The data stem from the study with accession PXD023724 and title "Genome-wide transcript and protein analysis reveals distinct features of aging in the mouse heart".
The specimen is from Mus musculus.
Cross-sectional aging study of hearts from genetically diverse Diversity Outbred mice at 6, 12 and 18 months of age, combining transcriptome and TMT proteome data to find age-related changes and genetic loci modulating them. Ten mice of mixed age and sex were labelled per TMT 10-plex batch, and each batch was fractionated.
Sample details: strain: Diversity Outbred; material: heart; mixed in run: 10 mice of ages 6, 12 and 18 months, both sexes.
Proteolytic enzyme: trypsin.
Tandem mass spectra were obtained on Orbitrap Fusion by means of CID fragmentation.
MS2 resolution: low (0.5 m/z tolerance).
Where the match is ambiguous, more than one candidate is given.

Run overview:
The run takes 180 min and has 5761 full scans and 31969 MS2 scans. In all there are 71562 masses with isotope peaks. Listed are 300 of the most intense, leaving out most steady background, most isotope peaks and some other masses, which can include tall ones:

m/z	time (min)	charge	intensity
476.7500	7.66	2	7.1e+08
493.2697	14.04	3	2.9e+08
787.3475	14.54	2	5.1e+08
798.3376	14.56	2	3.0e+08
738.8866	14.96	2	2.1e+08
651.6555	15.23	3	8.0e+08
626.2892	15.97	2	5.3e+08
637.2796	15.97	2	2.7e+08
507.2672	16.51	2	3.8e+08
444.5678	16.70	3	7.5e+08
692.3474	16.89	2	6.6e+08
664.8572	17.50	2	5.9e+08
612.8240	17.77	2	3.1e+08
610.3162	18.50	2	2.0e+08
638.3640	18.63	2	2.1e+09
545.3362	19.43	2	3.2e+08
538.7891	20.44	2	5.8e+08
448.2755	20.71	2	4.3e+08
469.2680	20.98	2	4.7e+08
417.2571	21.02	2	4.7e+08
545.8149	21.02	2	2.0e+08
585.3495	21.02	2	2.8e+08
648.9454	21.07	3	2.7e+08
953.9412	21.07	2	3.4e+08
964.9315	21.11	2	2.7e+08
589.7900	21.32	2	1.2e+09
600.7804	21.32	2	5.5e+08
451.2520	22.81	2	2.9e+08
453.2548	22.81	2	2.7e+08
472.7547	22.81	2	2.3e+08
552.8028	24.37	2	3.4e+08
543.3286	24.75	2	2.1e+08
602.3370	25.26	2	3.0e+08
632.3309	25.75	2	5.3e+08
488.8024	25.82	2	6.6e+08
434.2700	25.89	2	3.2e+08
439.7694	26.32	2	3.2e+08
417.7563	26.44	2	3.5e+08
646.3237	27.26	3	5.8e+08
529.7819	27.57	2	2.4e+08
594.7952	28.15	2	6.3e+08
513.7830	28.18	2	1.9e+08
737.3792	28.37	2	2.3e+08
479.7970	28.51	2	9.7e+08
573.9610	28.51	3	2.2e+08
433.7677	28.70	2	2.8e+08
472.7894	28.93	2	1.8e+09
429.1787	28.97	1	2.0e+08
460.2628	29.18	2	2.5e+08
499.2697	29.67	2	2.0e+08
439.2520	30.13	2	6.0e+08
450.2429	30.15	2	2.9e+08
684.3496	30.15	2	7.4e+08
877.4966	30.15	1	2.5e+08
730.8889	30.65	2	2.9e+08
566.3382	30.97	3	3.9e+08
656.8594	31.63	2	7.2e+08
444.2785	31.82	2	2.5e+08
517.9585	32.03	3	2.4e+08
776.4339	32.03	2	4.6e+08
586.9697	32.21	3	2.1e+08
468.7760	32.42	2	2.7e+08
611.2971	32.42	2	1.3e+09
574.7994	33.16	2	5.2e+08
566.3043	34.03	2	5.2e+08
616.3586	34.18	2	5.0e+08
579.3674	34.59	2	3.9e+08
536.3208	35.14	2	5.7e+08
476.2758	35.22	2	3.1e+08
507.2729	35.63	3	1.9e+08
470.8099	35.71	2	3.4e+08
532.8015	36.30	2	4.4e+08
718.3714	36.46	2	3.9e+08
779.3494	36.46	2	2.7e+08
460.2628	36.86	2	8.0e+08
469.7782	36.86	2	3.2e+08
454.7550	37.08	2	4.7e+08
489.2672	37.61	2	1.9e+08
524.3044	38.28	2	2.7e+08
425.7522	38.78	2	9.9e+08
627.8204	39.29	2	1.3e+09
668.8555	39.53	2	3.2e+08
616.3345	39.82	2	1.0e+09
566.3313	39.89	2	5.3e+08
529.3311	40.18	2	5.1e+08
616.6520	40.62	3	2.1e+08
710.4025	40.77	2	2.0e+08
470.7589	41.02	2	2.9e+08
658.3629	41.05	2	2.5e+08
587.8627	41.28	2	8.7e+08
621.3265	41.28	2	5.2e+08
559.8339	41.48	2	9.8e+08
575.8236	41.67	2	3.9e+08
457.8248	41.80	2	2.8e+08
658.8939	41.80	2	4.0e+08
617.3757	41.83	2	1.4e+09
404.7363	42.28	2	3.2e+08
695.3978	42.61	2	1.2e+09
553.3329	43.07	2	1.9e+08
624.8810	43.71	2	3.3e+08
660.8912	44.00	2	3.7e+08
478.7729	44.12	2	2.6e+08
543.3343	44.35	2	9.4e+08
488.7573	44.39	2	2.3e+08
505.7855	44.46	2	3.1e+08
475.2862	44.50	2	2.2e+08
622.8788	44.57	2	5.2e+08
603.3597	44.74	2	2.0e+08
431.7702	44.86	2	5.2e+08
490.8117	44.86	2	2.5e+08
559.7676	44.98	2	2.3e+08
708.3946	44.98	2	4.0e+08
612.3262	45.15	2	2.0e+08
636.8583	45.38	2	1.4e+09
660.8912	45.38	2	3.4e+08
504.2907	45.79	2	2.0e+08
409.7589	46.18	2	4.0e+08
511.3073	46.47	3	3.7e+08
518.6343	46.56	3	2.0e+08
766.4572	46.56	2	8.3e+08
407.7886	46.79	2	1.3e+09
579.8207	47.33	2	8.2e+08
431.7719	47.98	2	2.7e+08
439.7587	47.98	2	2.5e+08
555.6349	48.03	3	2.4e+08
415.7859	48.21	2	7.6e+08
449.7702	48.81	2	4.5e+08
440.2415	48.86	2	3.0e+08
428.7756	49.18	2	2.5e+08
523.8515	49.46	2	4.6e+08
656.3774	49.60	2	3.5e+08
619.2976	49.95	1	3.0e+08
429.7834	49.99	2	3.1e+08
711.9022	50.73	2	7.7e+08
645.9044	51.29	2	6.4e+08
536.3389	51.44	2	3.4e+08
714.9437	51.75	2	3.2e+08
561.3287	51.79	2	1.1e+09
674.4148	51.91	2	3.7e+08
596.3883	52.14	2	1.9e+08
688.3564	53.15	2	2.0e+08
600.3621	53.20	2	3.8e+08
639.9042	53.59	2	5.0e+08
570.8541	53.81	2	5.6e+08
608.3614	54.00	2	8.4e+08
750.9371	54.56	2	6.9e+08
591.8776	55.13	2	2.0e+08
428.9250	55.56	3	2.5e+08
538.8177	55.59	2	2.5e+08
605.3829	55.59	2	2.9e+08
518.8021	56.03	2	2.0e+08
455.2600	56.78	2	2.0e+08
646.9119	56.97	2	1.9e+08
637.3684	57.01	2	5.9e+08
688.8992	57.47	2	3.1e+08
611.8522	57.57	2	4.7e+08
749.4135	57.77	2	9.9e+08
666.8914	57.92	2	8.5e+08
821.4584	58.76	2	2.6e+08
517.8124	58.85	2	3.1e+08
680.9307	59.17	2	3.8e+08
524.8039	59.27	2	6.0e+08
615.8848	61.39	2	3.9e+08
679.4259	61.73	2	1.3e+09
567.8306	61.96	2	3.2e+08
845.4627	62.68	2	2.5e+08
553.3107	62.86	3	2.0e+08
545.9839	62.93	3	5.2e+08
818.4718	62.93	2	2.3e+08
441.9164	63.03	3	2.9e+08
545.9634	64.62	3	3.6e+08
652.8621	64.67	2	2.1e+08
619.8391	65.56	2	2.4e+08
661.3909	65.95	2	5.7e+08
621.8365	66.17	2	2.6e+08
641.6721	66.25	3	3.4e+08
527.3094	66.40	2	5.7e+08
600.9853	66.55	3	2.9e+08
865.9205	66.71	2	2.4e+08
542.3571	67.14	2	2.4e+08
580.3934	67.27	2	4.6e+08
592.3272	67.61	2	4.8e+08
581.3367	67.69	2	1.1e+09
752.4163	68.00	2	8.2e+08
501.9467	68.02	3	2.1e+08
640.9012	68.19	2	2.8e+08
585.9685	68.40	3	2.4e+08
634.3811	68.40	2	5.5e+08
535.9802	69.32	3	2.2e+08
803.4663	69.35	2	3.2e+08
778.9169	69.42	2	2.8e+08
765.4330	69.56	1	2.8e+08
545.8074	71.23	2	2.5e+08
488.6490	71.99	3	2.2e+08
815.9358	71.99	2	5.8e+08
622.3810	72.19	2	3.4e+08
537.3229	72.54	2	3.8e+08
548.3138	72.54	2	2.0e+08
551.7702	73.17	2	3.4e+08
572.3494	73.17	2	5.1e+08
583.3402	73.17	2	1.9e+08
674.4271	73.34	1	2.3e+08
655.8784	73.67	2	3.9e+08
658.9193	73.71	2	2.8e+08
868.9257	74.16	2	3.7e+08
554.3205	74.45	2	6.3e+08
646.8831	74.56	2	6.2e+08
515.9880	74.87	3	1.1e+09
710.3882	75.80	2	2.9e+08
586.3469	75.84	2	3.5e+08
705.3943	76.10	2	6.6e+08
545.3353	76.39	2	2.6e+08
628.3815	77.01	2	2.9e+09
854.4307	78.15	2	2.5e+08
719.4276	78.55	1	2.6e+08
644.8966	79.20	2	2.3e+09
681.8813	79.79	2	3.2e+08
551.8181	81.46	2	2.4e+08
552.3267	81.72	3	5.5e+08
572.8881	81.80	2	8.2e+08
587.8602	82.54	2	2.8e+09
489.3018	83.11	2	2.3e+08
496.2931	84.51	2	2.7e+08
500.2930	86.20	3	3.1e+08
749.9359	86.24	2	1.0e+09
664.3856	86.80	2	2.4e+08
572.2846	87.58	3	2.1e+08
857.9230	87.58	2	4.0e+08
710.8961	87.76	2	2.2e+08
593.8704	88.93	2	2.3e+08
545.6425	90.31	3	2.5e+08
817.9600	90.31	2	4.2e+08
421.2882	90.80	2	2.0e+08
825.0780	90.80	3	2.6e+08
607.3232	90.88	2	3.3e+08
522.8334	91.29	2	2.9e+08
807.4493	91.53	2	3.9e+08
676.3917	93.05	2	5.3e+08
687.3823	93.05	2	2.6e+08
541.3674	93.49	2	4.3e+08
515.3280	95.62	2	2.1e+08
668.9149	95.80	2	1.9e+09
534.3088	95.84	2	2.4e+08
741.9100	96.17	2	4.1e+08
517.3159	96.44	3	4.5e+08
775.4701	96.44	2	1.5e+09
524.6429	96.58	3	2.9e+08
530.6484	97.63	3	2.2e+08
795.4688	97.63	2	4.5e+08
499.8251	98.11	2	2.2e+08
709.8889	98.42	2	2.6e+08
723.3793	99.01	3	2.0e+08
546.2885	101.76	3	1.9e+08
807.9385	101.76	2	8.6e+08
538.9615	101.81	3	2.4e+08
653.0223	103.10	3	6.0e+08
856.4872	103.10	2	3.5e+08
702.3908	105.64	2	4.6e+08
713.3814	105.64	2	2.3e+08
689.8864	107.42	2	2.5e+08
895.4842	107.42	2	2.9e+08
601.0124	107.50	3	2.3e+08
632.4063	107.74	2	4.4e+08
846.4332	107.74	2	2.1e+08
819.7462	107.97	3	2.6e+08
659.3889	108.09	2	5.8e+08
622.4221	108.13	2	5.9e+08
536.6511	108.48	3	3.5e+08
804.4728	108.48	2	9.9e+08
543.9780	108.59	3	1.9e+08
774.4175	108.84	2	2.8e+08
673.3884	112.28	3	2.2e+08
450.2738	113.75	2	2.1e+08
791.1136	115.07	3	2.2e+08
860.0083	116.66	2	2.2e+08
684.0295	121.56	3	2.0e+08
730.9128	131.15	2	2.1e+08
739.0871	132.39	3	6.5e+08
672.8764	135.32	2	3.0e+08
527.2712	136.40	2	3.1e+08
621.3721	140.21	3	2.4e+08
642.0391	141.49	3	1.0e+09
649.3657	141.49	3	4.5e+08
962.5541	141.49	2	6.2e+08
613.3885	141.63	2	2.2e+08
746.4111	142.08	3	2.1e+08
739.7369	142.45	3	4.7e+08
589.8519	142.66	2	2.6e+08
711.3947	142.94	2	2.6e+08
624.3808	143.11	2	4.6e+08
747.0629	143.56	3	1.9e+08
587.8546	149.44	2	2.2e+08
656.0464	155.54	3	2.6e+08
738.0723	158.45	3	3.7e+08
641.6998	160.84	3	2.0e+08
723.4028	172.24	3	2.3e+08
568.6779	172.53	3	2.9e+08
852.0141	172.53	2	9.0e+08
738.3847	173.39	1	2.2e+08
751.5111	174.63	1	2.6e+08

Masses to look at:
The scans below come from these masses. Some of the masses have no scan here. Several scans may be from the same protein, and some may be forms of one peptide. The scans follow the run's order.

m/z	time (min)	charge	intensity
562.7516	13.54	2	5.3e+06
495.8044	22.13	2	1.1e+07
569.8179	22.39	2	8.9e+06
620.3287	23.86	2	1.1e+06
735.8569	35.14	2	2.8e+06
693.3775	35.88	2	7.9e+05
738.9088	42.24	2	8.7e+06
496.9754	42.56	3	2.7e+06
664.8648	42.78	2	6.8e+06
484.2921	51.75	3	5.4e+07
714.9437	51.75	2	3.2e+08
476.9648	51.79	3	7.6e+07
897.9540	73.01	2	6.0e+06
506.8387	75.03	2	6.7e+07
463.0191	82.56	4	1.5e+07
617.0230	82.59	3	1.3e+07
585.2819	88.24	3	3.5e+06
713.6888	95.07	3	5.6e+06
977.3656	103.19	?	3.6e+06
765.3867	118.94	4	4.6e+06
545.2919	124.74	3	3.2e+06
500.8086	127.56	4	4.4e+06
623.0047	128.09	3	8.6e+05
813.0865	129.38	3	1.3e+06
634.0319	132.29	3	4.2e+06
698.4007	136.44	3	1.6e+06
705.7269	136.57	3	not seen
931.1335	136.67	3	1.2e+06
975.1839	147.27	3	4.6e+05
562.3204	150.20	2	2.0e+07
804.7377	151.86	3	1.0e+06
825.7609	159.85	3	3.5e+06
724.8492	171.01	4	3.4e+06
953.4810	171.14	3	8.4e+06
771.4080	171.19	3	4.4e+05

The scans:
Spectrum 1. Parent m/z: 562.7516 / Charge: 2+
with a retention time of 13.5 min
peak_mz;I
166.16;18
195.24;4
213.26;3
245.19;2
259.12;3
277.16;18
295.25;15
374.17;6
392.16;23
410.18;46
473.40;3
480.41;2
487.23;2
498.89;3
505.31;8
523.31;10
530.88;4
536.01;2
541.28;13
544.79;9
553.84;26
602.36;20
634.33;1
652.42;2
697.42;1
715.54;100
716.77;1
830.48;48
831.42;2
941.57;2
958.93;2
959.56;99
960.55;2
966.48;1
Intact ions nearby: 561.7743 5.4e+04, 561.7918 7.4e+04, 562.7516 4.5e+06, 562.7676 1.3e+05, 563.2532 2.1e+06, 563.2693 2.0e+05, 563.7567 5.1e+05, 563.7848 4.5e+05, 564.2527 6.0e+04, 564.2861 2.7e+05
Likeliest peptide: [TMT6plex]-NEEIDEM[Oxidation]
Match probability: 99%
From: Myosin regulatory light chain 2, ventricular/cardiac muscle isoform (Myl2, P51667)
Fragment matches: 166.16 y1, 277.16 y2-H2O, 295.25 y2, 392.16 y3-H2O, 410.18 y3, 473.40 b2, 505.31 y4-H2O, 523.31 y4, 553.84 precursor-H2O 2+, 602.36 b3, 634.33 y5-H2O, 715.54 b4, 830.48 b5, 831.42 b5 iso1, 941.57 b6-H2O, 959.56 b6, 960.55 b6 iso1

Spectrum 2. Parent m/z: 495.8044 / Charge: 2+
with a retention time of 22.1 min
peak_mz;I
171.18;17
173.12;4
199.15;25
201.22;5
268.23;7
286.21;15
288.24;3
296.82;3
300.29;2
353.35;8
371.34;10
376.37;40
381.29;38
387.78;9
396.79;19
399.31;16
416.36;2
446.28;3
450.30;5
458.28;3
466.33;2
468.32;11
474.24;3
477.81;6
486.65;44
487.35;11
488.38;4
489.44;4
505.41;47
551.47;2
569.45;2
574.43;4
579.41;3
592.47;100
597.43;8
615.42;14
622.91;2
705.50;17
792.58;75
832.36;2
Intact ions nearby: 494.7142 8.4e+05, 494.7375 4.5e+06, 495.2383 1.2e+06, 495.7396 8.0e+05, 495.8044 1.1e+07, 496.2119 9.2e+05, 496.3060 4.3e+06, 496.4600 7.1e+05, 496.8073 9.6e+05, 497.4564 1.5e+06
Likeliest peptide: VVSLSEK[TMT6plex]
Match probability: 99%
From: Calsequestrin-2 (Casq2, O09161)
Fragment matches: 171.18 a2, 199.15 b2, 268.23 b3-H2O, 286.21 b3, 353.35 y4 2+, 371.34 a4, 376.37 y1, 381.29 b4-H2O, 387.78 y5-H2O 2+, 396.79 y5 2+, 399.31 b4, 446.28 y6 2+, 458.28 a5, 468.32 b5-H2O, 486.65 precursor-H2O 2+, 505.41 y2, 574.43 y3-H2O, 592.47 y3, 597.43 b6-H2O, 615.42 b6, 705.50 y4, 792.58 y5

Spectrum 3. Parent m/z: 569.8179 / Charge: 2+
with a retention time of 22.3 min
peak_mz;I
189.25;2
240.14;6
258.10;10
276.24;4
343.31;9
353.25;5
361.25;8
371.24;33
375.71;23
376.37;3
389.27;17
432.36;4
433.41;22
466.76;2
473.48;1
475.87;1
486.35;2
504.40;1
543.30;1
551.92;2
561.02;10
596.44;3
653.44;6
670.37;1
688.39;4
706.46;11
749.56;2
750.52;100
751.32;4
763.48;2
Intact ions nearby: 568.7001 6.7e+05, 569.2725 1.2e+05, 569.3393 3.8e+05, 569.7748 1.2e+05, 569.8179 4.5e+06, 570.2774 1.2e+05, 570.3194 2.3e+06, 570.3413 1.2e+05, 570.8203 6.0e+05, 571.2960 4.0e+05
Likeliest peptide: TSSLPGYGK[TMT6plex]
Match probability: 99%
From: Actin-binding LIM protein 1 (Ablim1, Q8K4G5)
Fragment matches: 258.10 b3-H2O, 276.24 b3, 361.25 a4, 371.24 b4-H2O, 375.71 y5 2+, 376.37 y1, 389.27 b4, 432.36 y6 2+, 433.41 y2, 486.35 b5, 561.02 precursor-H2O 2+, 596.44 y3, 653.44 y4, 688.39 b7-H2O, 706.46 b7, 750.52 y5, 763.48 b8

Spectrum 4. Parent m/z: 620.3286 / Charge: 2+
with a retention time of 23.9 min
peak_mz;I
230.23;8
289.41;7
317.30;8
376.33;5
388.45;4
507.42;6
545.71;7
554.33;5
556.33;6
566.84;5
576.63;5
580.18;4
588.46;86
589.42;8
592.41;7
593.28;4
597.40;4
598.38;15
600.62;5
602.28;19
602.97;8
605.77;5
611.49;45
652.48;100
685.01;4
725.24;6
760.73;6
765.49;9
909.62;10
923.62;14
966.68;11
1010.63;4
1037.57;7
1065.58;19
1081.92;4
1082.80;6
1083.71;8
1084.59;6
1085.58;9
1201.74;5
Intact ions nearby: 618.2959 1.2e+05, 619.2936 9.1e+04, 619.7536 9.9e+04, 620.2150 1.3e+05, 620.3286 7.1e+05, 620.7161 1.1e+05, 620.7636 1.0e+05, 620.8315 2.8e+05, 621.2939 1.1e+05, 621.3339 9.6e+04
Likeliest peptide: [TMT6plex]-SYGDISGGVR
Match probability: 99%
From: Actin-binding LIM protein 1 (Ablim1, Q8K4G5)
Fragment matches: 289.41 a1, 317.30 b1, 388.45 y4, 588.46 y6, 589.42 y6 iso1, 611.49 precursor-H2O 2+, 652.48 b4, 765.49 b5, 909.62 b7, 923.62 y9, 966.68 b8, 1037.57 a9, 1065.58 b9

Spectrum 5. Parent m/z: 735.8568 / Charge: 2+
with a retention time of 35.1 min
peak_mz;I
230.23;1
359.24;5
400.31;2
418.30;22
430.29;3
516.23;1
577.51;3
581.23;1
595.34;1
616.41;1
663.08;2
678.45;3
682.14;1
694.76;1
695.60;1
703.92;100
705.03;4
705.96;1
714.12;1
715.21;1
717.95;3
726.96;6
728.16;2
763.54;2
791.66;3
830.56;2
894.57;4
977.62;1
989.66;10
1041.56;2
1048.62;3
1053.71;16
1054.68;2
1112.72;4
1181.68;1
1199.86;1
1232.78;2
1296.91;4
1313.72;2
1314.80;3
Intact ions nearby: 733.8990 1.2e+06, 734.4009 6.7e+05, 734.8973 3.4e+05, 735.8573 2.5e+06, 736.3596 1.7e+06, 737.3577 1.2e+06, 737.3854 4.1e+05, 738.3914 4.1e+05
Likeliest peptide: [TMT6plex]-EAFTIM[Oxidation]DQN[Deamidated]R
Match probability: 95%
From: Myosin regulatory light chain 2, ventricular/cardiac muscle isoform (Myl2, P51667) (or a close relative)
Fragment matches: 359.24 b1, 418.30 y3, 430.29 b2, 577.51 b3, 678.45 b4, 726.96 precursor-H2O 2+, 791.66 b5, 894.57 y7, 1041.56 y8, 1053.71 b7, 1054.68 b7 iso1, 1112.72 y9, 1181.68 b8, 1296.91 b9

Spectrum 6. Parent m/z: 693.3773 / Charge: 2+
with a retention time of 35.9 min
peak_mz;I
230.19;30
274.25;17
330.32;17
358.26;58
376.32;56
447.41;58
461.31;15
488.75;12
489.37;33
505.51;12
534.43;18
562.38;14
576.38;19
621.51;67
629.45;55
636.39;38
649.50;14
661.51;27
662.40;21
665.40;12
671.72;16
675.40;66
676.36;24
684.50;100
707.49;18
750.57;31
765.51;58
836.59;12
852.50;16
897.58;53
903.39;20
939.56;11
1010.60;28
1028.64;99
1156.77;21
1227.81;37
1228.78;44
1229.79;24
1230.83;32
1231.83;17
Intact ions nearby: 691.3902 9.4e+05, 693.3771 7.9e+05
Likeliest peptide: [TMT6plex]-QMFESSAK[TMT6plex]
Match probability: 99%
From: Inhibitor of carbonic anhydrase (Inhca, Q9DBD0)
Fragment matches: 330.32 a1, 358.26 b1, 376.32 y1, 447.41 y2, 461.31 a2, 489.37 b2, 534.43 y3, 621.51 y4, 636.39 b3, 684.50 precursor-H2O 2+, 750.57 y5, 765.51 b4, 852.50 b5, 897.58 y6, 939.56 b6, 1010.60 b7, 1028.64 y7

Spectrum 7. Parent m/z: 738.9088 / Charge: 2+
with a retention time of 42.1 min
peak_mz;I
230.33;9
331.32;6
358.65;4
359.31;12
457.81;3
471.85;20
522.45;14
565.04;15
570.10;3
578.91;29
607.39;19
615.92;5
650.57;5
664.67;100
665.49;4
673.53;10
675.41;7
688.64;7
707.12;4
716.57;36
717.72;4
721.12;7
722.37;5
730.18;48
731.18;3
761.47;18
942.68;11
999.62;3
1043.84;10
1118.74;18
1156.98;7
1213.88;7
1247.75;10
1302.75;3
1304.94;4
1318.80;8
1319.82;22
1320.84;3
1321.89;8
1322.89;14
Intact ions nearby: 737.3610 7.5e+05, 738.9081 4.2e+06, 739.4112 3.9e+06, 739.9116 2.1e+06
Likeliest peptide: [TMT6plex]-EK[TMT6plex]PETLGNM
Match probability: 99%
From: Large ribosomal subunit protein uL3-like (Rpl3l, E9PWZ3)
Fragment matches: 331.32 a1, 359.31 b1, 471.85 b4 2+, 522.45 b5 2+, 578.91 b6 2+, 607.39 b7 2+, 664.67 b8 2+, 688.64 a2, 716.57 b2, 717.72 b2 iso1, 730.18 precursor-H2O 2+, 761.47 y7, 942.68 b4, 1043.84 b5, 1118.74 y8, 1156.98 b6, 1213.88 b7

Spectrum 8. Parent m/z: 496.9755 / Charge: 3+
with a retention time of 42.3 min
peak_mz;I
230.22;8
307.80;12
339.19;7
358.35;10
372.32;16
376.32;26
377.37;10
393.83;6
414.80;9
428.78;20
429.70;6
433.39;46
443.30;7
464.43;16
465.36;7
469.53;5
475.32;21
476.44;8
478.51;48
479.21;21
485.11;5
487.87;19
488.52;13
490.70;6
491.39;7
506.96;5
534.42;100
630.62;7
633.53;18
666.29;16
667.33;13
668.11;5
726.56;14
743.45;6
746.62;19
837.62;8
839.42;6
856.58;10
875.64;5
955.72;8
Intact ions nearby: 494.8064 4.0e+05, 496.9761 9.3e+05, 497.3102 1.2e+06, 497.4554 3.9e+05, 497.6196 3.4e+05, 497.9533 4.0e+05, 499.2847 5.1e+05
Likeliest peptide: [TMT6plex]-RVEELVTGK[TMT6plex]
Match probability: 99%
From: Ankyrin repeat domain-containing protein 1 (Ankrd1, Q9CR42)
Fragment matches: 307.80 b3 2+, 358.35 a1 or y1-H2O, 372.32 b4 2+, 376.32 y1, 428.78 b5 2+, 433.39 y2, 469.53 b6-H2O 2+, 478.51 b6 2+, 534.42 y3, 633.53 y4, 743.45 b4, 746.62 y5, 856.58 b5, 875.64 y6, 955.72 b6

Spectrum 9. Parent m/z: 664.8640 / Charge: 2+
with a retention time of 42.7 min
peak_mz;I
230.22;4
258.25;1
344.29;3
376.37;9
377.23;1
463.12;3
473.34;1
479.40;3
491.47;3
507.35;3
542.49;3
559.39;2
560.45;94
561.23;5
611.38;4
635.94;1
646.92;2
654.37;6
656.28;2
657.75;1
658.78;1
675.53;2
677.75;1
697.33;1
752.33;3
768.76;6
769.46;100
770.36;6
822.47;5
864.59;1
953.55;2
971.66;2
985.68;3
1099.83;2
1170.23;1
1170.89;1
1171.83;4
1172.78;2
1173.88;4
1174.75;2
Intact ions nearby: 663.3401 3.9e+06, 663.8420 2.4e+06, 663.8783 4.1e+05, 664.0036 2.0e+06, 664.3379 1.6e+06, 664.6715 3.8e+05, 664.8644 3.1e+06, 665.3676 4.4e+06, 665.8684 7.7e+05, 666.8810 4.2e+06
Likeliest peptide: [TMT6plex]-NYFDPSK[TMT6plex]
Match probability: 99%
From: NADH dehydrogenase [ubiquinone] 1 beta subcomplex subunit 11, mitochondrial (Ndufb11, O09111)
Fragment matches: 344.29 b1, 376.37 y1, 377.23 y1 iso1, 479.40 a2, 507.35 b2, 542.49 y3-H2O, 560.45 y3, 654.37 b3, 752.33 b4-NH3, 769.46 b4, 770.36 b4 iso1, 822.47 y5, 953.55 b6, 985.68 y6

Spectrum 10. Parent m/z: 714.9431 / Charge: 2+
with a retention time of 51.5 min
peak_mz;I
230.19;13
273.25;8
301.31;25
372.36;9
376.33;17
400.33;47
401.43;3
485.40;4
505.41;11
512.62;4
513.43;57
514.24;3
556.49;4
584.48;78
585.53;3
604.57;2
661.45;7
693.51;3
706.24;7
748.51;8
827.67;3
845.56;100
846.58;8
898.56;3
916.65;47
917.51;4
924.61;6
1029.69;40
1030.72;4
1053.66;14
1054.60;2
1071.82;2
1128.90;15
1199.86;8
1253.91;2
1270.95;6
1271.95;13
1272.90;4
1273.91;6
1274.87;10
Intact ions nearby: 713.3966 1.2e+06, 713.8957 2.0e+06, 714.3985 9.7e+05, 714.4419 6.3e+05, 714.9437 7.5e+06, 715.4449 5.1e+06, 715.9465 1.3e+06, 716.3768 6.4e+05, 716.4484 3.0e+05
Likeliest peptide: [TMT6plex]-AVIAPSGVEK[TMT6plex]
Match probability: 99%
From: NADH dehydrogenase [ubiquinone] 1 beta subcomplex subunit 11, mitochondrial (Ndufb11, O09111)
Fragment matches: 273.25 a1, 301.31 b1, 372.36 a2, 376.33 y1, 400.33 b2, 401.43 b2 iso1, 485.40 a3, 505.41 y2, 513.43 b3, 514.24 b3 iso1, 556.49 a4, 584.48 b4, 585.53 b4 iso1, 604.57 y3, 661.45 y4, 706.24 precursor-H2O 2+, 748.51 y5, 827.67 y6-H2O, 845.56 y6, 846.58 y6 iso1, 898.56 y7-H2O, 916.65 y7, 917.51 y7 iso1, 924.61 b8, 1029.69 y8, 1030.72 y8 iso1, 1053.66 b9, 1054.60 b9 iso1, 1128.90 y9

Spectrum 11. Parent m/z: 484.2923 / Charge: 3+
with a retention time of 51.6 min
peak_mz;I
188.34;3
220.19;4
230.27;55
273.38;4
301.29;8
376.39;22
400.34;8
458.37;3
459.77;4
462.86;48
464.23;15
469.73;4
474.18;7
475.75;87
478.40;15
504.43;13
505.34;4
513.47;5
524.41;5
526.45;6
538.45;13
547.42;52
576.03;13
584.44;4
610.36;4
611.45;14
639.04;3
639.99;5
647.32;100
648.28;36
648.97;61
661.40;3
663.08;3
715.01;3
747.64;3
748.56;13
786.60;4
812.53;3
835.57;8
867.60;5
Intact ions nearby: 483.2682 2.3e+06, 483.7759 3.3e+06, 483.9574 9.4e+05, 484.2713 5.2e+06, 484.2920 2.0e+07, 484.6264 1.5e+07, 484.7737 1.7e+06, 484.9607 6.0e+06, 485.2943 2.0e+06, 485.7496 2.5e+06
Likeliest peptide: none found

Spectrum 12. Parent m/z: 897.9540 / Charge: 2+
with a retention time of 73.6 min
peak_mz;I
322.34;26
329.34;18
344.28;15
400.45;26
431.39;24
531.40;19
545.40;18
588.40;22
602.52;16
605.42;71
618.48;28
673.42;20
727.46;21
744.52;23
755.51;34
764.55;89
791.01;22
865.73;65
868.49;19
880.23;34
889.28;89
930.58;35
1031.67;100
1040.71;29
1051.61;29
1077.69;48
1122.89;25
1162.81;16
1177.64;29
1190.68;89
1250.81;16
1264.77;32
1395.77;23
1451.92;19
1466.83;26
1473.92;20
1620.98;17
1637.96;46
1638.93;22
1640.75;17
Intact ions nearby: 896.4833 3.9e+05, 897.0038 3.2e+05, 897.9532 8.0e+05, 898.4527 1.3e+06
Likeliest peptide: [TMT6plex]-NSNGAAGEFLPGEFR
Match probability: 99%
From: Ankyrin repeat domain-containing protein 1 (Ankrd1, Q9CR42)
Fragment matches: 322.34 y2, 344.28 b1, 431.39 b2, 545.40 b3, 588.40 y5-NH3 or y11-H2O 2+, 602.52 b4, 605.42 y5, 673.42 b5, 727.46 b6-NH3, 744.52 b6, 865.73 y7, 889.28 precursor-H2O 2+, 930.58 b8, 1051.61 y9, 1077.69 b9, 1190.68 b10, 1250.81 y12, 1451.92 y14, 1473.92 b13, 1620.98 b14

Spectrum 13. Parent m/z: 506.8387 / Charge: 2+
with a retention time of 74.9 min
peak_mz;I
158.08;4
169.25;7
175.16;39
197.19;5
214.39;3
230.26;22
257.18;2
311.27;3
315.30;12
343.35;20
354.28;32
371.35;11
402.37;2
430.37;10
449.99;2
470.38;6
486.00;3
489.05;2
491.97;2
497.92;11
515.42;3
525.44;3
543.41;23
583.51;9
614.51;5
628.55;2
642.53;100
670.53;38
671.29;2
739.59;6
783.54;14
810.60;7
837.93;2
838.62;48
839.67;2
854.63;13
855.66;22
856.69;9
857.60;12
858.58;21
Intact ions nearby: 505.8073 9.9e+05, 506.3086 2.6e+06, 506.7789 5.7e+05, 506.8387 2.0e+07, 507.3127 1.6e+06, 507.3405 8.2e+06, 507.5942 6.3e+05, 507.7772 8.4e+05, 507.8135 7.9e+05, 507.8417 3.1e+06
Likeliest peptide: [TMT6plex]-LSIVPVR
Match probability: 99%
From: Small ribosomal subunit protein uS5 (Rps2, P25444)
Fragment matches: 158.08 y1-NH3, 175.16 y1, 257.18 y2-NH3, 315.30 a1, 343.35 b1, 354.28 y3-NH3, 371.35 y3, 402.37 a2, 430.37 b2, 470.38 y4, 497.92 precursor-H2O 2+, 515.42 a3, 525.44 b3-H2O, 543.41 b3, 583.51 y5, 614.51 a4, 642.53 b4, 670.53 y6, 739.59 b5, 810.60 a6, 838.62 b6, 839.67 b6 iso1

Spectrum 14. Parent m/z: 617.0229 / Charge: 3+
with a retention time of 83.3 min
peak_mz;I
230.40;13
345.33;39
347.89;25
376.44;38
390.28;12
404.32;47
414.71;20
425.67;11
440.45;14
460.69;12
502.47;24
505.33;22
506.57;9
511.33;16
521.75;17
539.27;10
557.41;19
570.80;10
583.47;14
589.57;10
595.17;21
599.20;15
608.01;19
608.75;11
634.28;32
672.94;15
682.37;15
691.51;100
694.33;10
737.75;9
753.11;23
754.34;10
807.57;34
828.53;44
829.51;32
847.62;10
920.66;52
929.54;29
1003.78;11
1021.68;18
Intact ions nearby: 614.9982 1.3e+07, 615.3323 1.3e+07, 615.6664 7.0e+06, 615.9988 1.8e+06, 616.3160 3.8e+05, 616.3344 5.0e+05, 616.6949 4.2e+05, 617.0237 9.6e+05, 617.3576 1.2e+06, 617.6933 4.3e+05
Likeliest peptide: [TMT6plex]-N[Deamidated]LVHIITHGEEK[TMT6plex]
Match probability: 98%
From: Myosin regulatory light chain 2, ventricular/cardiac muscle isoform (Myl2, P51667)
Fragment matches: 345.33 b1, 347.89 b4 2+, 376.44 y1, 404.32 b5 2+, 502.47 b7-H2O 2+ or y11 3+, 505.33 y2, 511.33 b7 2+, 521.75 y7 2+, 557.41 b3, 608.75 b9 2+, 634.28 y3, 672.94 b10 2+, 691.51 y4, 694.33 b4, 737.75 b11 2+, 753.11 y11 2+, 807.57 b5, 828.53 y5, 920.66 b6, 929.54 y6, 1021.68 b7

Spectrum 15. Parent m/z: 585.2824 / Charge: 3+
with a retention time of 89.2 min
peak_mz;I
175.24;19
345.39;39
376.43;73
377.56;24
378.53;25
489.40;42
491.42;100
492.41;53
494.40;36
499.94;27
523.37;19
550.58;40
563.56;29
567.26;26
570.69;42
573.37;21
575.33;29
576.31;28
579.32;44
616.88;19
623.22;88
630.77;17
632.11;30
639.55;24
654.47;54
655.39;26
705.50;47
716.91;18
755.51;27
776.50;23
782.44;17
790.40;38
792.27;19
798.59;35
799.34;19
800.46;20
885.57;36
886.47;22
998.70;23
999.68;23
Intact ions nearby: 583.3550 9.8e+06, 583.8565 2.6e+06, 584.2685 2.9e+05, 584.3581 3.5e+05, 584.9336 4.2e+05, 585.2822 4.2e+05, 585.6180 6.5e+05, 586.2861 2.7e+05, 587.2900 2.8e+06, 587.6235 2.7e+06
Likeliest peptide: [TMT6plex]-DFFTAGSPGETAFR + a sodium ion in place of a proton (+21.982 Da) (site open)
Match probability: 90%
From: Dynamin-like GTPase OPA1, mitochondrial (Opa1, P58281)
Fragment matches: 175.24 y1, 345.39 b1, 494.40 y4, 579.32 precursor-H2O 3+, 630.77 b10 2+, 632.11 y12 2+, 639.55 b3, 705.50 y13 2+, 716.91 b12 2+, 790.40 b13 2+, 799.34 y7

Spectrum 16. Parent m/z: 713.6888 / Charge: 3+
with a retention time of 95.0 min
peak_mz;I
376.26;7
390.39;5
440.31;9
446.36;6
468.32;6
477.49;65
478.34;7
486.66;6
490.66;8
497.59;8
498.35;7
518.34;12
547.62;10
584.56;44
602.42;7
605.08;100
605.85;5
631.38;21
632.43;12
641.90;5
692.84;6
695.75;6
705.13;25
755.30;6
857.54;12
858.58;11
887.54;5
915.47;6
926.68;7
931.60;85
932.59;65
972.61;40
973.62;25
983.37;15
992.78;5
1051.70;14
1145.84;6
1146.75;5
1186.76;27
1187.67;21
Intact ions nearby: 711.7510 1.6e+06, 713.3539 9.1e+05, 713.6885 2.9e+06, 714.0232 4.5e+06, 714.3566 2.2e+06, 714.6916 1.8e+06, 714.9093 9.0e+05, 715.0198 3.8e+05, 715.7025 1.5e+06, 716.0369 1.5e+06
Likeliest peptide: no reliable match

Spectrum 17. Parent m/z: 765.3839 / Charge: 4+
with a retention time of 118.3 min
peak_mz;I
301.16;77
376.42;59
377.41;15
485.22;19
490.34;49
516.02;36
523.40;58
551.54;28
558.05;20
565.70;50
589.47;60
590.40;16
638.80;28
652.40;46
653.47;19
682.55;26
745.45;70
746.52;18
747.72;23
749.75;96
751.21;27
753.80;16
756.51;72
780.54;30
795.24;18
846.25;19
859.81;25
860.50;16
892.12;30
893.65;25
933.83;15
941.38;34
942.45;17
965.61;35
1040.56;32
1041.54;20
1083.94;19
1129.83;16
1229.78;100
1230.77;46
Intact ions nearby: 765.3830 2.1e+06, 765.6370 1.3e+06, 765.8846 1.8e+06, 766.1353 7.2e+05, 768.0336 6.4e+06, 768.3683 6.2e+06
Likeliest peptide: [TMT6plex]-RIEGGSSNVFSMFEQTQIQEFK[TMT6plex] and a potassium ion in place of a proton (+37.956 Da), position not fixed by the fragments
Match probability: 40%
Also possible: something else (confidence 60%)
From: Myosin regulatory light chain 2, ventricular/cardiac muscle isoform (Myl2, P51667), if the peptide is right
Fragment matches: 376.42 y1, 377.41 y1 iso1, 516.02 b8 2+, 523.40 y2, 565.70 b9 2+, 638.80 b10 2+, 652.40 y3, 653.47 y3 iso1, 682.55 b11 2+, 780.54 y4, 892.12 y12 2+, 893.65 y5, 965.61 y13 2+, 1083.94 b17 2+, 1129.83 b9

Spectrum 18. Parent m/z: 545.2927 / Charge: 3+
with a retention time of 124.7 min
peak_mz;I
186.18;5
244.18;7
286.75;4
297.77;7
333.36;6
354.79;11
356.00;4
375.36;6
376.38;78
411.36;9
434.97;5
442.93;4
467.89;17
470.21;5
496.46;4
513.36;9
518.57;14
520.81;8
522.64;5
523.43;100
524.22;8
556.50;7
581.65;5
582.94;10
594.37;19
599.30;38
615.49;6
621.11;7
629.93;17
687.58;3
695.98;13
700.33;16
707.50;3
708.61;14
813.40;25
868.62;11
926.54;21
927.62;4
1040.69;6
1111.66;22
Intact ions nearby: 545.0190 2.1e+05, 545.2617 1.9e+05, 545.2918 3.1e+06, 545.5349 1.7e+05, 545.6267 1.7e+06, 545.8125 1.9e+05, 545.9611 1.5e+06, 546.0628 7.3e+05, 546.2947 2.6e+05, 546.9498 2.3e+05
Likeliest peptide: GADPEETILNAFK[TMT6plex]
Match probability: 99%
From: Myosin regulatory light chain 2, ventricular/cardiac muscle isoform (Myl2, P51667)
Fragment matches: 244.18 b3, 297.77 y3 2+, 354.79 y4 2+, 376.38 y1, 411.36 y5 2+, 467.89 y6 2+, 470.21 b5, 518.57 y7 2+, 520.81 b10 2+, 523.43 y2, 556.50 b11 2+, 582.94 y8 2+, 594.37 y3, 599.30 b6, 621.11 b12-H2O 2+, 629.93 b12 2+, 695.98 y10 2+, 700.33 b7, 708.61 y4, 813.40 b8, 926.54 b9, 927.62 b9 iso1, 1040.69 b10, 1111.66 b11

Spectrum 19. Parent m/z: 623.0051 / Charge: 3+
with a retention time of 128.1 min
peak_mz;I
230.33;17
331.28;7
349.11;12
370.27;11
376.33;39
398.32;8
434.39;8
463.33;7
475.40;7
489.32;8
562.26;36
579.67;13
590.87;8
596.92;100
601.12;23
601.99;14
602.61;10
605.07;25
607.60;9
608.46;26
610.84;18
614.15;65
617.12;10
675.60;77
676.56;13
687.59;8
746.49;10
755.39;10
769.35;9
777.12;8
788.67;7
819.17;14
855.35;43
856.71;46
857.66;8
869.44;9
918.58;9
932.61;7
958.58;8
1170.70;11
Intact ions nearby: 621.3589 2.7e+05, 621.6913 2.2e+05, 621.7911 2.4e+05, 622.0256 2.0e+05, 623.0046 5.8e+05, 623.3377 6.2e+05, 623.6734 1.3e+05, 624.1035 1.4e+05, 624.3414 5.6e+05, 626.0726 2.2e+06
Likeliest peptide: [TMT6plex]-TYSYLTPDLWK[TMT6plex], carrying a sodium ion in place of a proton (+21.982 Da) at an undetermined site
Match probability: 90%
From: Small ribosomal subunit protein uS5 (Rps2, P25444)
Fragment matches: 331.28 b1, 376.33 y1, 562.26 y2 or y7 2+, 596.92 b8 2+, 617.12 precursor-H2O 3+, 675.60 y3, 676.56 y3 iso1, 687.59 y9 2+, 746.49 b10 2+, 769.35 y10 2+, 958.58 b6

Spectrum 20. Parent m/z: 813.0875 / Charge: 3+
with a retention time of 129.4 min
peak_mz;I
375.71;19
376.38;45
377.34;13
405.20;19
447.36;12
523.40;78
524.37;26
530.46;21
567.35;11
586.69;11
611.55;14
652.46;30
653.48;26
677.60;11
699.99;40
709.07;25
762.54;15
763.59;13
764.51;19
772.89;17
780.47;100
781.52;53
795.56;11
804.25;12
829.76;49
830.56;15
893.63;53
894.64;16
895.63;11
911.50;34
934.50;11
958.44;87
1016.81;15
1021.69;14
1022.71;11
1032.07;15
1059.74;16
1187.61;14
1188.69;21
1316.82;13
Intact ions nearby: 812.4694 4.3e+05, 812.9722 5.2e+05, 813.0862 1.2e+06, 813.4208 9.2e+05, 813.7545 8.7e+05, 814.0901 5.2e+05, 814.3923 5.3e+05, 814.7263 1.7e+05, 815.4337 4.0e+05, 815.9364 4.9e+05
Likeliest peptide: [TMT6plex]-SNVFSM[Oxidation]FEQTQIQEFK[TMT6plex]
Match probability: 99%
From: Myosin regulatory light chain 2, ventricular/cardiac muscle isoform (Myl2, P51667)
Fragment matches: 376.38 y1, 377.34 y1 iso1, 447.36 y5 2+, 523.40 y2, 524.37 y2 iso1, 530.46 b3, 652.46 y3, 677.60 b4, 699.99 b10-H2O 2+, 709.07 b10 2+, 762.54 y4-H2O, 764.51 b5, 772.89 b11 2+, 780.47 y4, 781.52 y4 iso1, 829.76 b12 2+, 893.63 y5, 894.64 y5 iso1, 911.50 b6, 958.44 b14 2+, 1021.69 y6, 1022.71 y6 iso1, 1187.61 b8

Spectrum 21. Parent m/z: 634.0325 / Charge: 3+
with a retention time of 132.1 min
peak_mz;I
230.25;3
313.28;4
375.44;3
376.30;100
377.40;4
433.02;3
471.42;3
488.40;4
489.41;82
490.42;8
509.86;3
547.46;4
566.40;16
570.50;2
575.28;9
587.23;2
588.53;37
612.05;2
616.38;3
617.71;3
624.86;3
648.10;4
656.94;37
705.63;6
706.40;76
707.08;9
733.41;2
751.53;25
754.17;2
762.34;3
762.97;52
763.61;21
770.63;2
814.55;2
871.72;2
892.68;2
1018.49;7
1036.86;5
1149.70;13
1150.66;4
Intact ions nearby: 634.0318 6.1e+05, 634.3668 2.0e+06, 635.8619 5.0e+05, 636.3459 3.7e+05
Likeliest peptide: [TMT6plex]-LGFSEEGSLYVLK[TMT6plex]
Match probability: 99%
From: Calsequestrin-2 (Casq2, O09161)
Fragment matches: 376.30 y1, 377.40 y1 iso1, 433.02 y5 2+, 471.42 y2-H2O, 489.41 y2, 490.42 y2 iso1, 509.86 b8-H2O 2+, 547.46 b3, 566.40 b9-H2O 2+, 570.50 y3-H2O, 575.28 b9 2+, 588.53 y3, 616.38 b4-H2O, 648.10 b10-H2O 2+, 656.94 b10 2+, 706.40 b11 2+, 751.53 y4, 754.17 b12-H2O 2+, 762.97 b12 2+, 763.61 b5, 770.63 y12-H2O 2+, 892.68 b6, 1149.70 b9, 1150.66 b9 iso1

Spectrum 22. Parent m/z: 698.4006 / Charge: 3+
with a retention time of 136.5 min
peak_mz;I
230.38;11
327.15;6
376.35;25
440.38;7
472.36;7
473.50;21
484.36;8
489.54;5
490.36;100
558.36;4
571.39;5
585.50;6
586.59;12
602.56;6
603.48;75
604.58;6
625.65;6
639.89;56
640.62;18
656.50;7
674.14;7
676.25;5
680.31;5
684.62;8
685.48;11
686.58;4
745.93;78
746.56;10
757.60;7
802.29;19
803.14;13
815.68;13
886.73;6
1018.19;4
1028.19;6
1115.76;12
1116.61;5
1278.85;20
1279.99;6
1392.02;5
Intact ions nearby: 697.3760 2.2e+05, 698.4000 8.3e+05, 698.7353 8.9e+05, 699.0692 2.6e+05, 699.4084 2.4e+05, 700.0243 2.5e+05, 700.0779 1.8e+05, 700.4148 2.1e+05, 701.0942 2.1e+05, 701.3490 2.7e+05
Likeliest peptide: [TMT6plex]-ILDSVEDNYIVLNK[TMT6plex]
Match probability: 99%
From: Insulin receptor (Insr, P15208)
Fragment matches: 376.35 y1, 472.36 y2-H2O, 473.50 y2-NH3, 490.36 y2, 558.36 b8 2+, 571.39 b3, 585.50 y3-H2O, 586.59 y3-NH3, 603.48 y3, 639.89 b9 2+, 684.62 y4-H2O, 685.48 y4-NH3, 686.58 y4-NH3 iso1, 745.93 b11 2+, 757.60 b5, 802.29 b12 2+, 815.68 y5, 886.73 b6, 1115.76 b8, 1116.61 b8 iso1, 1278.85 b9, 1279.99 b9 iso1, 1392.02 b10

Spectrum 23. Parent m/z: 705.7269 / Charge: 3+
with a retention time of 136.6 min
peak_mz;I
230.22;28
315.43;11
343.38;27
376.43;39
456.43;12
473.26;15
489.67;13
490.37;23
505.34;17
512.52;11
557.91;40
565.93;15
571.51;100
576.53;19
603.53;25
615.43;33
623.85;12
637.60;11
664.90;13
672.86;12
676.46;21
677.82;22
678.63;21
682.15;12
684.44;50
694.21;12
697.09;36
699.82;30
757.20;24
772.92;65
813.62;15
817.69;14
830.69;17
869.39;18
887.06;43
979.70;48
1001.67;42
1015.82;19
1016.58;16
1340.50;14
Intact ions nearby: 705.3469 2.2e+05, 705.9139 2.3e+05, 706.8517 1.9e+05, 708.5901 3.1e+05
Likeliest peptide: unassigned

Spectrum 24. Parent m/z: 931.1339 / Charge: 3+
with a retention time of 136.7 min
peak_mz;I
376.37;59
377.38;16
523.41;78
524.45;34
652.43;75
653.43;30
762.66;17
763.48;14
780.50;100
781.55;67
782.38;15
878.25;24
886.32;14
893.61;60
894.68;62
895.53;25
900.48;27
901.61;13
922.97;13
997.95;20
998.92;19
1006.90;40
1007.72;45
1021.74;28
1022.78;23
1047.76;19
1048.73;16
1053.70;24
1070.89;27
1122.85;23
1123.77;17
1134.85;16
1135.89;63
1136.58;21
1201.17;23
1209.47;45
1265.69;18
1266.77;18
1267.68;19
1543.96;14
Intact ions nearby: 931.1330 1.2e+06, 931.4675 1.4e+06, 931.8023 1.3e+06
Relative to scan 20, the neutral mass is about 354.14 Da heavier. Recurring here: that scan's y1, y2, y3, y4, y5 and y6. Shifted by that mass, divided by the ion's charge: that scan's b6 to 1265.69 (b12 here), b10 2+ to 886.32 (b16 2+ here), b12 2+ to 1006.90 (b18 2+ here).
Likeliest peptide: RIEGGSSNVFSMFEQTQIQEFK[TMT6plex]
Match probability: 99%
From: Myosin regulatory light chain 2, ventricular/cardiac muscle isoform (Myl2, P51667)
Fragment matches: 376.37 y1, 377.38 y1 iso1, 523.41 y2, 524.45 y2 iso1, 652.43 y3, 653.43 y3 iso1, 762.66 b14-H2O 2+, 780.50 y4, 886.32 b16 2+, 893.61 y5, 900.48 b9, 901.61 b9 iso1, 1006.90 b18 2+, 1021.74 y6, 1070.89 b19 2+, 1122.85 y7, 1123.77 y7 iso1, 1265.69 b12, 1266.77 b12 iso1

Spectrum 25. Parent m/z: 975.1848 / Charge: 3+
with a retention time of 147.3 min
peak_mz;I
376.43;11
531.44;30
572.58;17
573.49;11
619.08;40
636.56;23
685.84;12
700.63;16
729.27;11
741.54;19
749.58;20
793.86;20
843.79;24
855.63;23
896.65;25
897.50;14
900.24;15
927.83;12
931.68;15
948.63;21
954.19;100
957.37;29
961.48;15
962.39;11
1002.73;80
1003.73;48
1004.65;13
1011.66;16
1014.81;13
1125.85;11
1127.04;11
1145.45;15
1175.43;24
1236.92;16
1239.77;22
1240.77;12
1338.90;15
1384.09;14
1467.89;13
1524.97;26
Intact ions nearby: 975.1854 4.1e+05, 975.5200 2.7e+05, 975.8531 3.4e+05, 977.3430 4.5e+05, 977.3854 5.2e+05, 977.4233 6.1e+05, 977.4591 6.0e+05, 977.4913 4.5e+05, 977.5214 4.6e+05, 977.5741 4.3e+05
Likeliest peptide: [TMT6plex]-SITPLGGFPHYGEVNNDFIM[Oxidation]LK[TMT6plex]
Match probability: 99%
From: Large ribosomal subunit protein uL3-like (Rpl3l, E9PWZ3)
Fragment matches: 376.43 y1, 531.44 b3, 619.08 b10 2+, 636.56 y3, 700.63 b11 2+, 729.27 b12 2+, 741.54 b5, 749.58 y4, 793.86 b13 2+, 855.63 b7, 896.65 y5, 897.50 y5 iso1, 900.24 b15 2+, 957.37 b16 2+, 961.48 y14 2+, 1002.73 b8, 1003.73 b8 iso1, 1011.66 y6, 1014.81 b17 2+, 1125.85 y7, 1236.92 b10, 1239.77 y8, 1240.77 y8 iso1, 1338.90 y9, 1467.89 y10, 1524.97 y11

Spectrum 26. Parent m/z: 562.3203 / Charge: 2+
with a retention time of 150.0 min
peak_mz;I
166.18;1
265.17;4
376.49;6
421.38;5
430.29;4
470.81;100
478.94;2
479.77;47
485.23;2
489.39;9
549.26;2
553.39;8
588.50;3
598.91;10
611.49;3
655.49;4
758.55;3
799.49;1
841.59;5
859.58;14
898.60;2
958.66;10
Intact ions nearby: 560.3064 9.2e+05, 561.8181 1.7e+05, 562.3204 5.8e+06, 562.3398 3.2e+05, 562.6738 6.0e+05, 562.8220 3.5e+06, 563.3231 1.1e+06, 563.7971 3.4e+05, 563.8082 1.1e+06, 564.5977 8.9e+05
Likeliest peptide: [TMT6plex]-GPINFTVF
Match probability: 99%
From: Myosin regulatory light chain 2, ventricular/cardiac muscle isoform (Myl2, P51667) (or a close relative)
Fragment matches: 166.18 y1, 265.17 y2, 553.39 precursor-H2O 2+, 611.49 b4, 758.55 b5, 841.59 b6-H2O, 859.58 b6, 958.66 b7

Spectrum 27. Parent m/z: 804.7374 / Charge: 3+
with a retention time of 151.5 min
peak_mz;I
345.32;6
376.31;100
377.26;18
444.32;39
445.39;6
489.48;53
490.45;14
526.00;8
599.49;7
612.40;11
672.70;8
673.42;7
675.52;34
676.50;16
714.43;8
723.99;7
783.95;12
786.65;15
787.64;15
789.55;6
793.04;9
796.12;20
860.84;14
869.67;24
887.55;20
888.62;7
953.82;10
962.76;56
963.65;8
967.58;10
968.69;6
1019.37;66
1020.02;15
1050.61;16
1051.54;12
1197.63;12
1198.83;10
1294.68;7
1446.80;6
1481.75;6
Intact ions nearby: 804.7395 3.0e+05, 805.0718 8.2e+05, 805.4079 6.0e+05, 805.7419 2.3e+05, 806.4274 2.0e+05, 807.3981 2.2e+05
Likeliest peptide: [TMT6plex]-DVPASGMYFM[Oxidation]TYEWLK[TMT6plex]
Match probability: 99%
From: Mitochondrial carnitine/acylcarnitine carrier protein (Slc25a20, Q9Z2Z6)
Fragment matches: 345.32 b1, 376.31 y1, 377.26 y1 iso1, 444.32 b2, 445.39 b2 iso1, 489.48 y2, 490.45 y2 iso1, 526.00 b8 2+, 599.49 b9 2+, 612.40 b4, 675.52 y3, 676.50 y3 iso1, 714.43 b11-H2O 2+, 796.12 b12-H2O 2+, 869.67 b13 2+, 887.55 b7, 888.62 b7 iso1, 962.76 b14 2+, 967.58 y5, 968.69 y5 iso1, 1019.37 b15 2+, 1050.61 b8, 1051.54 b8 iso1, 1197.63 b9, 1198.83 b9 iso1

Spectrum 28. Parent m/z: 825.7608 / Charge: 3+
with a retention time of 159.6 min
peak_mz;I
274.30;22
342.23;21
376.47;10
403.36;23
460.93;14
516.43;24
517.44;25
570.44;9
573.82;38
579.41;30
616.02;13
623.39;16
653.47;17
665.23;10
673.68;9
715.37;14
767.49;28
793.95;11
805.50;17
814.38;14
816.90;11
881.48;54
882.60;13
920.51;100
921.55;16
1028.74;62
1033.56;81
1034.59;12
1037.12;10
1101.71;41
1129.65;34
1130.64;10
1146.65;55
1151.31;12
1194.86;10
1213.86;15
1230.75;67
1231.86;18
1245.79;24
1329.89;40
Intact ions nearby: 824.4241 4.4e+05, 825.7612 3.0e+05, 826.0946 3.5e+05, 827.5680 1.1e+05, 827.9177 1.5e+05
Likeliest peptide: [TMT6plex]-DFSPEDIIVTTFNNHIEVR
Match probability: 99%
From: Heat shock protein beta-7 (Hspb7, P35385)
Fragment matches: 274.30 y2, 403.36 y3, 460.93 b6 2+, 516.43 y4, 517.44 b7 2+, 579.41 b3, 616.02 y10 2+, 623.39 b9 2+, 653.47 y5, 665.23 b10-H2O 2+ or y11 2+, 767.49 y6, 805.50 b5, 881.48 y7, 882.60 y7 iso1, 920.51 b6, 921.55 b6 iso1, 1028.74 y8, 1033.56 b7, 1034.59 b7 iso1, 1037.12 b16 2+, 1101.71 b17 2+, 1129.65 y9, 1130.64 y9 iso1, 1146.65 b8, 1151.31 b18 2+, 1230.75 y10, 1231.86 y10 iso1, 1245.79 b9, 1329.89 y11

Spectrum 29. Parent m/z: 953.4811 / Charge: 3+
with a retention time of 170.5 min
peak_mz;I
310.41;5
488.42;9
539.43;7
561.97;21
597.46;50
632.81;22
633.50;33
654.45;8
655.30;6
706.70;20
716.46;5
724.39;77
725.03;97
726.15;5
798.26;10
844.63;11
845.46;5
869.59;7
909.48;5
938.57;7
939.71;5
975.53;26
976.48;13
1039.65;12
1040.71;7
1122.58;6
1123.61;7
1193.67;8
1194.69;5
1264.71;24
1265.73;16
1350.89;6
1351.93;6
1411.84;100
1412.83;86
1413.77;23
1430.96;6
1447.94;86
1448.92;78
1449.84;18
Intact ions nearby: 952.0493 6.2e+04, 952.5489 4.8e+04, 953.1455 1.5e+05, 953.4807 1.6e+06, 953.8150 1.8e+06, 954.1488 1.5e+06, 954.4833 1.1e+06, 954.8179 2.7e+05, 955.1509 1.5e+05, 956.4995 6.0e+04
Likeliest peptide: [TMT6plex]-EEIDQMFAAFPPDVTGNLDYK[TMT6plex]
Match probability: 99%
From: Myosin regulatory light chain 2, ventricular/cardiac muscle isoform (Myl2, P51667)
Fragment matches: 488.42 b2, 539.43 y2, 561.97 b7 2+, 597.46 b8 2+, 632.81 b9 2+, 654.45 y3, 706.70 b10 2+, 716.46 b4, 724.39 y11 2+, 798.26 y12 2+, 844.63 b5, 845.46 b5 iso1, 938.57 y6, 939.71 y6 iso1, 975.53 b6, 976.48 b6 iso1, 1039.65 y7, 1040.71 y7 iso1, 1122.58 b7, 1193.67 b8, 1194.69 b8 iso1, 1264.71 b9, 1265.73 b9 iso1, 1350.89 y10, 1351.93 y10 iso1, 1411.84 b10, 1412.83 b10 iso1, 1447.94 y11, 1448.92 y11 iso1

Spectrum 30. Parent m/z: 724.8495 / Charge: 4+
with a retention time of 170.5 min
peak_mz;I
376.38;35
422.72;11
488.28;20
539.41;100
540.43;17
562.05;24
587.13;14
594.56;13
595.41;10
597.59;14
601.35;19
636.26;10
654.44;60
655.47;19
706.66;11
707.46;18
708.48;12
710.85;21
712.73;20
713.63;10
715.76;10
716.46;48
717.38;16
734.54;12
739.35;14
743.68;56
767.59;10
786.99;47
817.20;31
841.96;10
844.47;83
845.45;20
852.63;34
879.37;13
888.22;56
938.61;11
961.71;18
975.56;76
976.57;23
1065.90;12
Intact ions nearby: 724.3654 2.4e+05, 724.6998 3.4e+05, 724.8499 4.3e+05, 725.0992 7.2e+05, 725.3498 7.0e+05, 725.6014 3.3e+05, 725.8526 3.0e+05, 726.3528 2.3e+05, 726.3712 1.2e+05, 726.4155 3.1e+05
Relative to scan 29, this peptide measures about 37.95 Da heavier. Shared peaks include scan 29's b2, b4, b5, b6, b10 2+, y2, y3 and y6. Shifted by that mass, divided by the ion's charge: scan 29's y11 2+ to 743.68, y12 2+ to 817.20.
Likeliest peptide: [TMT6plex]-EEIDQMFAAFPPDVTGNLDYK[TMT6plex] + a calcium ion in place of two protons (+37.947 Da) (site open)
Match probability: 90%
From: Myosin regulatory light chain 2, ventricular/cardiac muscle isoform (Myl2, P51667)
Fragment matches: 376.38 y1, 488.28 b2, 539.41 y2, 540.43 y2 iso1, 601.35 b3, 654.44 y3, 655.47 y3 iso1, 706.66 b10 2+, 716.46 b4, 717.38 b4 iso1, 734.54 y11-H2O 2+, 743.68 y11 2+, 767.59 y4, 817.20 y12 2+, 844.47 b5, 845.45 b5 iso1, 852.63 y13 2+, 888.22 y14 2+, 938.61 y6, 961.71 y15 2+, 975.56 b6, 976.57 b6 iso1

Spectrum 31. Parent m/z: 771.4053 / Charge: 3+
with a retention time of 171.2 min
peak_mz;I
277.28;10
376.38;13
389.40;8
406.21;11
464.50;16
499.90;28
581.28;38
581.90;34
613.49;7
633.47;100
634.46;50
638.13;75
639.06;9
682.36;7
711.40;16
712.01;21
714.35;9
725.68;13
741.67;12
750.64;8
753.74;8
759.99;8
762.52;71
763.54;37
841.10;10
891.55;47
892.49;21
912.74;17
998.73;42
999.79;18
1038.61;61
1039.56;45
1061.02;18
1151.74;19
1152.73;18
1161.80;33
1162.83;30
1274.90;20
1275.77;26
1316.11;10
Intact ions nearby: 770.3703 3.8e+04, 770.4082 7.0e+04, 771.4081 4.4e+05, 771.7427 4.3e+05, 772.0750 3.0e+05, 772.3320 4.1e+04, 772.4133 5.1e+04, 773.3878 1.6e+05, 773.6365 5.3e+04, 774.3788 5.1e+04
Likeliest peptide: [TMT6plex]-AGLAAGADAAYIFEEPFTIR
Match probability: 90%
From: ATP-dependent 6-phosphofructokinase, muscle type (Pfkm, P47857)
Fragment matches: 389.40 y3, 464.50 b9 2+, 499.90 b10 2+, 581.28 b11 2+, 613.49 b5, 633.47 y5, 634.46 y5 iso1, 638.13 b12 2+, 711.40 b13 2+, 741.67 b7, 762.52 y6, 763.54 y6 iso1, 891.55 y7, 892.49 y7 iso1, 912.74 y17-H2O 2+, 998.73 b10, 999.79 b10 iso1, 1038.61 y8, 1039.56 y8 iso1, 1151.74 y9, 1161.80 b11, 1162.83 b11 iso1, 1274.90 b12

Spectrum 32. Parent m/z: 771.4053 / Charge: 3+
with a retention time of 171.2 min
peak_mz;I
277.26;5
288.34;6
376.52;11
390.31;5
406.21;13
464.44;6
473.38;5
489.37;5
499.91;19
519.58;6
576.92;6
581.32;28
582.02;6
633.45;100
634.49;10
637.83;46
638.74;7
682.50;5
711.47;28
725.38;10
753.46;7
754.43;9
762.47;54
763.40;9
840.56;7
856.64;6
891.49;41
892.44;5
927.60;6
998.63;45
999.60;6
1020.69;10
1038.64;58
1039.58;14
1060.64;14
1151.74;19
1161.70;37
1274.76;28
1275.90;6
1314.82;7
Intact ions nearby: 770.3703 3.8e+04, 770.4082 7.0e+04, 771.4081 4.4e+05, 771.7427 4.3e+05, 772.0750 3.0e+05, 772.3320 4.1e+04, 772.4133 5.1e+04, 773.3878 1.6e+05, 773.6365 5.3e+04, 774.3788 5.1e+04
Same precursor as scan 31 and at about the same time. Recurring here: scan 31's b12, b12 2+, b13 2+, y5, y6, y7, y8 and y9.
Likeliest peptide: [TMT6plex]-AGLAAGADAAYIFEEPFTIR
Match probability: 90%
From: ATP-dependent 6-phosphofructokinase, muscle type (Pfkm, P47857)
Fragment matches: 288.34 y2, 464.44 b9 2+, 499.91 b10 2+, 581.32 b11 2+, 633.45 y5, 634.49 y5 iso1, 637.83 b12 2+, 711.47 b13 2+, 762.47 y6, 763.40 y6 iso1, 840.56 b15 2+, 856.64 b8, 891.49 y7, 892.44 y7 iso1, 927.60 b9, 998.63 b10, 999.60 b10 iso1, 1020.69 y8-H2O, 1038.64 y8, 1039.58 y8 iso1, 1060.64 b19-H2O 2+, 1151.74 y9, 1161.70 b11, 1274.76 b12, 1275.90 b12 iso1, 1314.82 y10

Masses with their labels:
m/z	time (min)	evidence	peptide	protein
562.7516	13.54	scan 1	[TMT6plex]-NEEIDEM[Oxidation]	Myl2
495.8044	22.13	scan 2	VVSLSEK[TMT6plex]	Casq2
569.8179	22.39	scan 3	TSSLPGYGK[TMT6plex]	Ablim1
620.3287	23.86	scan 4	[TMT6plex]-SYGDISGGVR	Ablim1
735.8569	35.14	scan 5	[TMT6plex]-EAFTIM[Oxidation]DQN[Deamidated]R	Myl2 (or a close relative)
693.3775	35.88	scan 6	[TMT6plex]-QMFESSAK[TMT6plex]	Inhca
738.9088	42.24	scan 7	[TMT6plex]-EK[TMT6plex]PETLGNM	Rpl3l
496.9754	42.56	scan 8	[TMT6plex]-RVEELVTGK[TMT6plex]	Ankrd1
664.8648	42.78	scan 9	[TMT6plex]-NYFDPSK[TMT6plex]	Ndufb11
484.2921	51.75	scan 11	no label	-
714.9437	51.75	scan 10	[TMT6plex]-AVIAPSGVEK[TMT6plex]	Ndufb11
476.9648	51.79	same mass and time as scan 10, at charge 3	[TMT6plex]-AVIAPSGVEK[TMT6plex]	Ndufb11
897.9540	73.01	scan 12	[TMT6plex]-NSNGAAGEFLPGEFR	Ankrd1
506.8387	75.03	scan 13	[TMT6plex]-LSIVPVR	Rps2
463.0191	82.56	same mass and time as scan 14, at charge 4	[TMT6plex]-N[Deamidated]LVHIITHGEEK[TMT6plex]	Myl2
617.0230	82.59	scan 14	[TMT6plex]-N[Deamidated]LVHIITHGEEK[TMT6plex]	Myl2
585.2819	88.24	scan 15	[TMT6plex]-DFFTAGSPGETAFR plus a sodium ion in place of a proton (+21.982 Da), site not determined	Opa1
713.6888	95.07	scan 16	no label	-
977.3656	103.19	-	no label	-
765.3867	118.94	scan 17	[TMT6plex]-RIEGGSSNVFSMFEQTQIQEFK[TMT6plex] and a potassium ion in place of a proton (+37.956 Da), position not fixed by the fragments (only a guess)	Myl2, if the peptide is right
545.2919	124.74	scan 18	GADPEETILNAFK[TMT6plex]	Myl2
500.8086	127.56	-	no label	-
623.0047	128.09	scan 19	[TMT6plex]-TYSYLTPDLWK[TMT6plex] and a sodium ion in place of a proton (+21.982 Da), position not fixed by the fragments	Rps2
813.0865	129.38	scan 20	[TMT6plex]-SNVFSM[Oxidation]FEQTQIQEFK[TMT6plex]	Myl2
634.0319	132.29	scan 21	[TMT6plex]-LGFSEEGSLYVLK[TMT6plex]	Casq2
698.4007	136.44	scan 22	[TMT6plex]-ILDSVEDNYIVLNK[TMT6plex]	Insr
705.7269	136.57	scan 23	no label	-
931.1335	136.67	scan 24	RIEGGSSNVFSMFEQTQIQEFK[TMT6plex]	Myl2
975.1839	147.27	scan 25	[TMT6plex]-SITPLGGFPHYGEVNNDFIM[Oxidation]LK[TMT6plex]	Rpl3l
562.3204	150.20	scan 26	[TMT6plex]-GPINFTVF	Myl2 (or a close relative)
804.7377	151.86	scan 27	[TMT6plex]-DVPASGMYFM[Oxidation]TYEWLK[TMT6plex]	Slc25a20
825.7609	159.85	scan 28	[TMT6plex]-DFSPEDIIVTTFNNHIEVR	Hspb7
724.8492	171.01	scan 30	[TMT6plex]-EEIDQMFAAFPPDVTGNLDYK[TMT6plex] with a calcium ion in place of two protons (+37.947 Da) (unlocalised)	Myl2
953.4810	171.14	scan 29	[TMT6plex]-EEIDQMFAAFPPDVTGNLDYK[TMT6plex]	Myl2
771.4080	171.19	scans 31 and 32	[TMT6plex]-AGLAAGADAAYIFEEPFTIR	Pfkm

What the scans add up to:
- Scans 1, 5, 14, 18, 20, 24, 26, 29 and 30: 8 peptides of Myosin regulatory light chain 2, ventricular/cardiac muscle isoform (Myl2, P51667). These scans cover residues 9-40, 63-69, 75-82, 92-104 and 133-165 of its 166 residues. 2 of the peptides could also come from a close relative. Scan 17 may belong here too.
- Scans 2 and 21: 2 peptides of Calsequestrin-2 (Casq2, O09161). These scans cover residues 34-40 and 106-118 of its 415 residues.
- Scans 3 and 4: 2 peptides of Actin-binding LIM protein 1 (Ablim1, Q8K4G5). These scans cover residues 736-744 and 760-769 of its 861 residues.
- Scans 7 and 25: 2 peptides of Large ribosomal subunit protein uL3-like (Rpl3l, E9PWZ3). These scans cover residues 313-334 and 399-407 of its 407 residues.
- Scans 8 and 12: 2 peptides of Ankyrin repeat domain-containing protein 1 (Ankrd1, Q9CR42). These scans cover residues 5-13 and 15-29 of its 319 residues.
- Scans 9 and 10: 2 peptides of NADH dehydrogenase [ubiquinone] 1 beta subcomplex subunit 11, mitochondrial (Ndufb11, O09111). These scans cover residues 34-43 and 138-144 of its 151 residues.
- Scans 13 and 19: 2 peptides of Small ribosomal subunit protein uS5 (Rps2, P25444). These scans cover residues 160-166 and 247-257 of its 293 residues.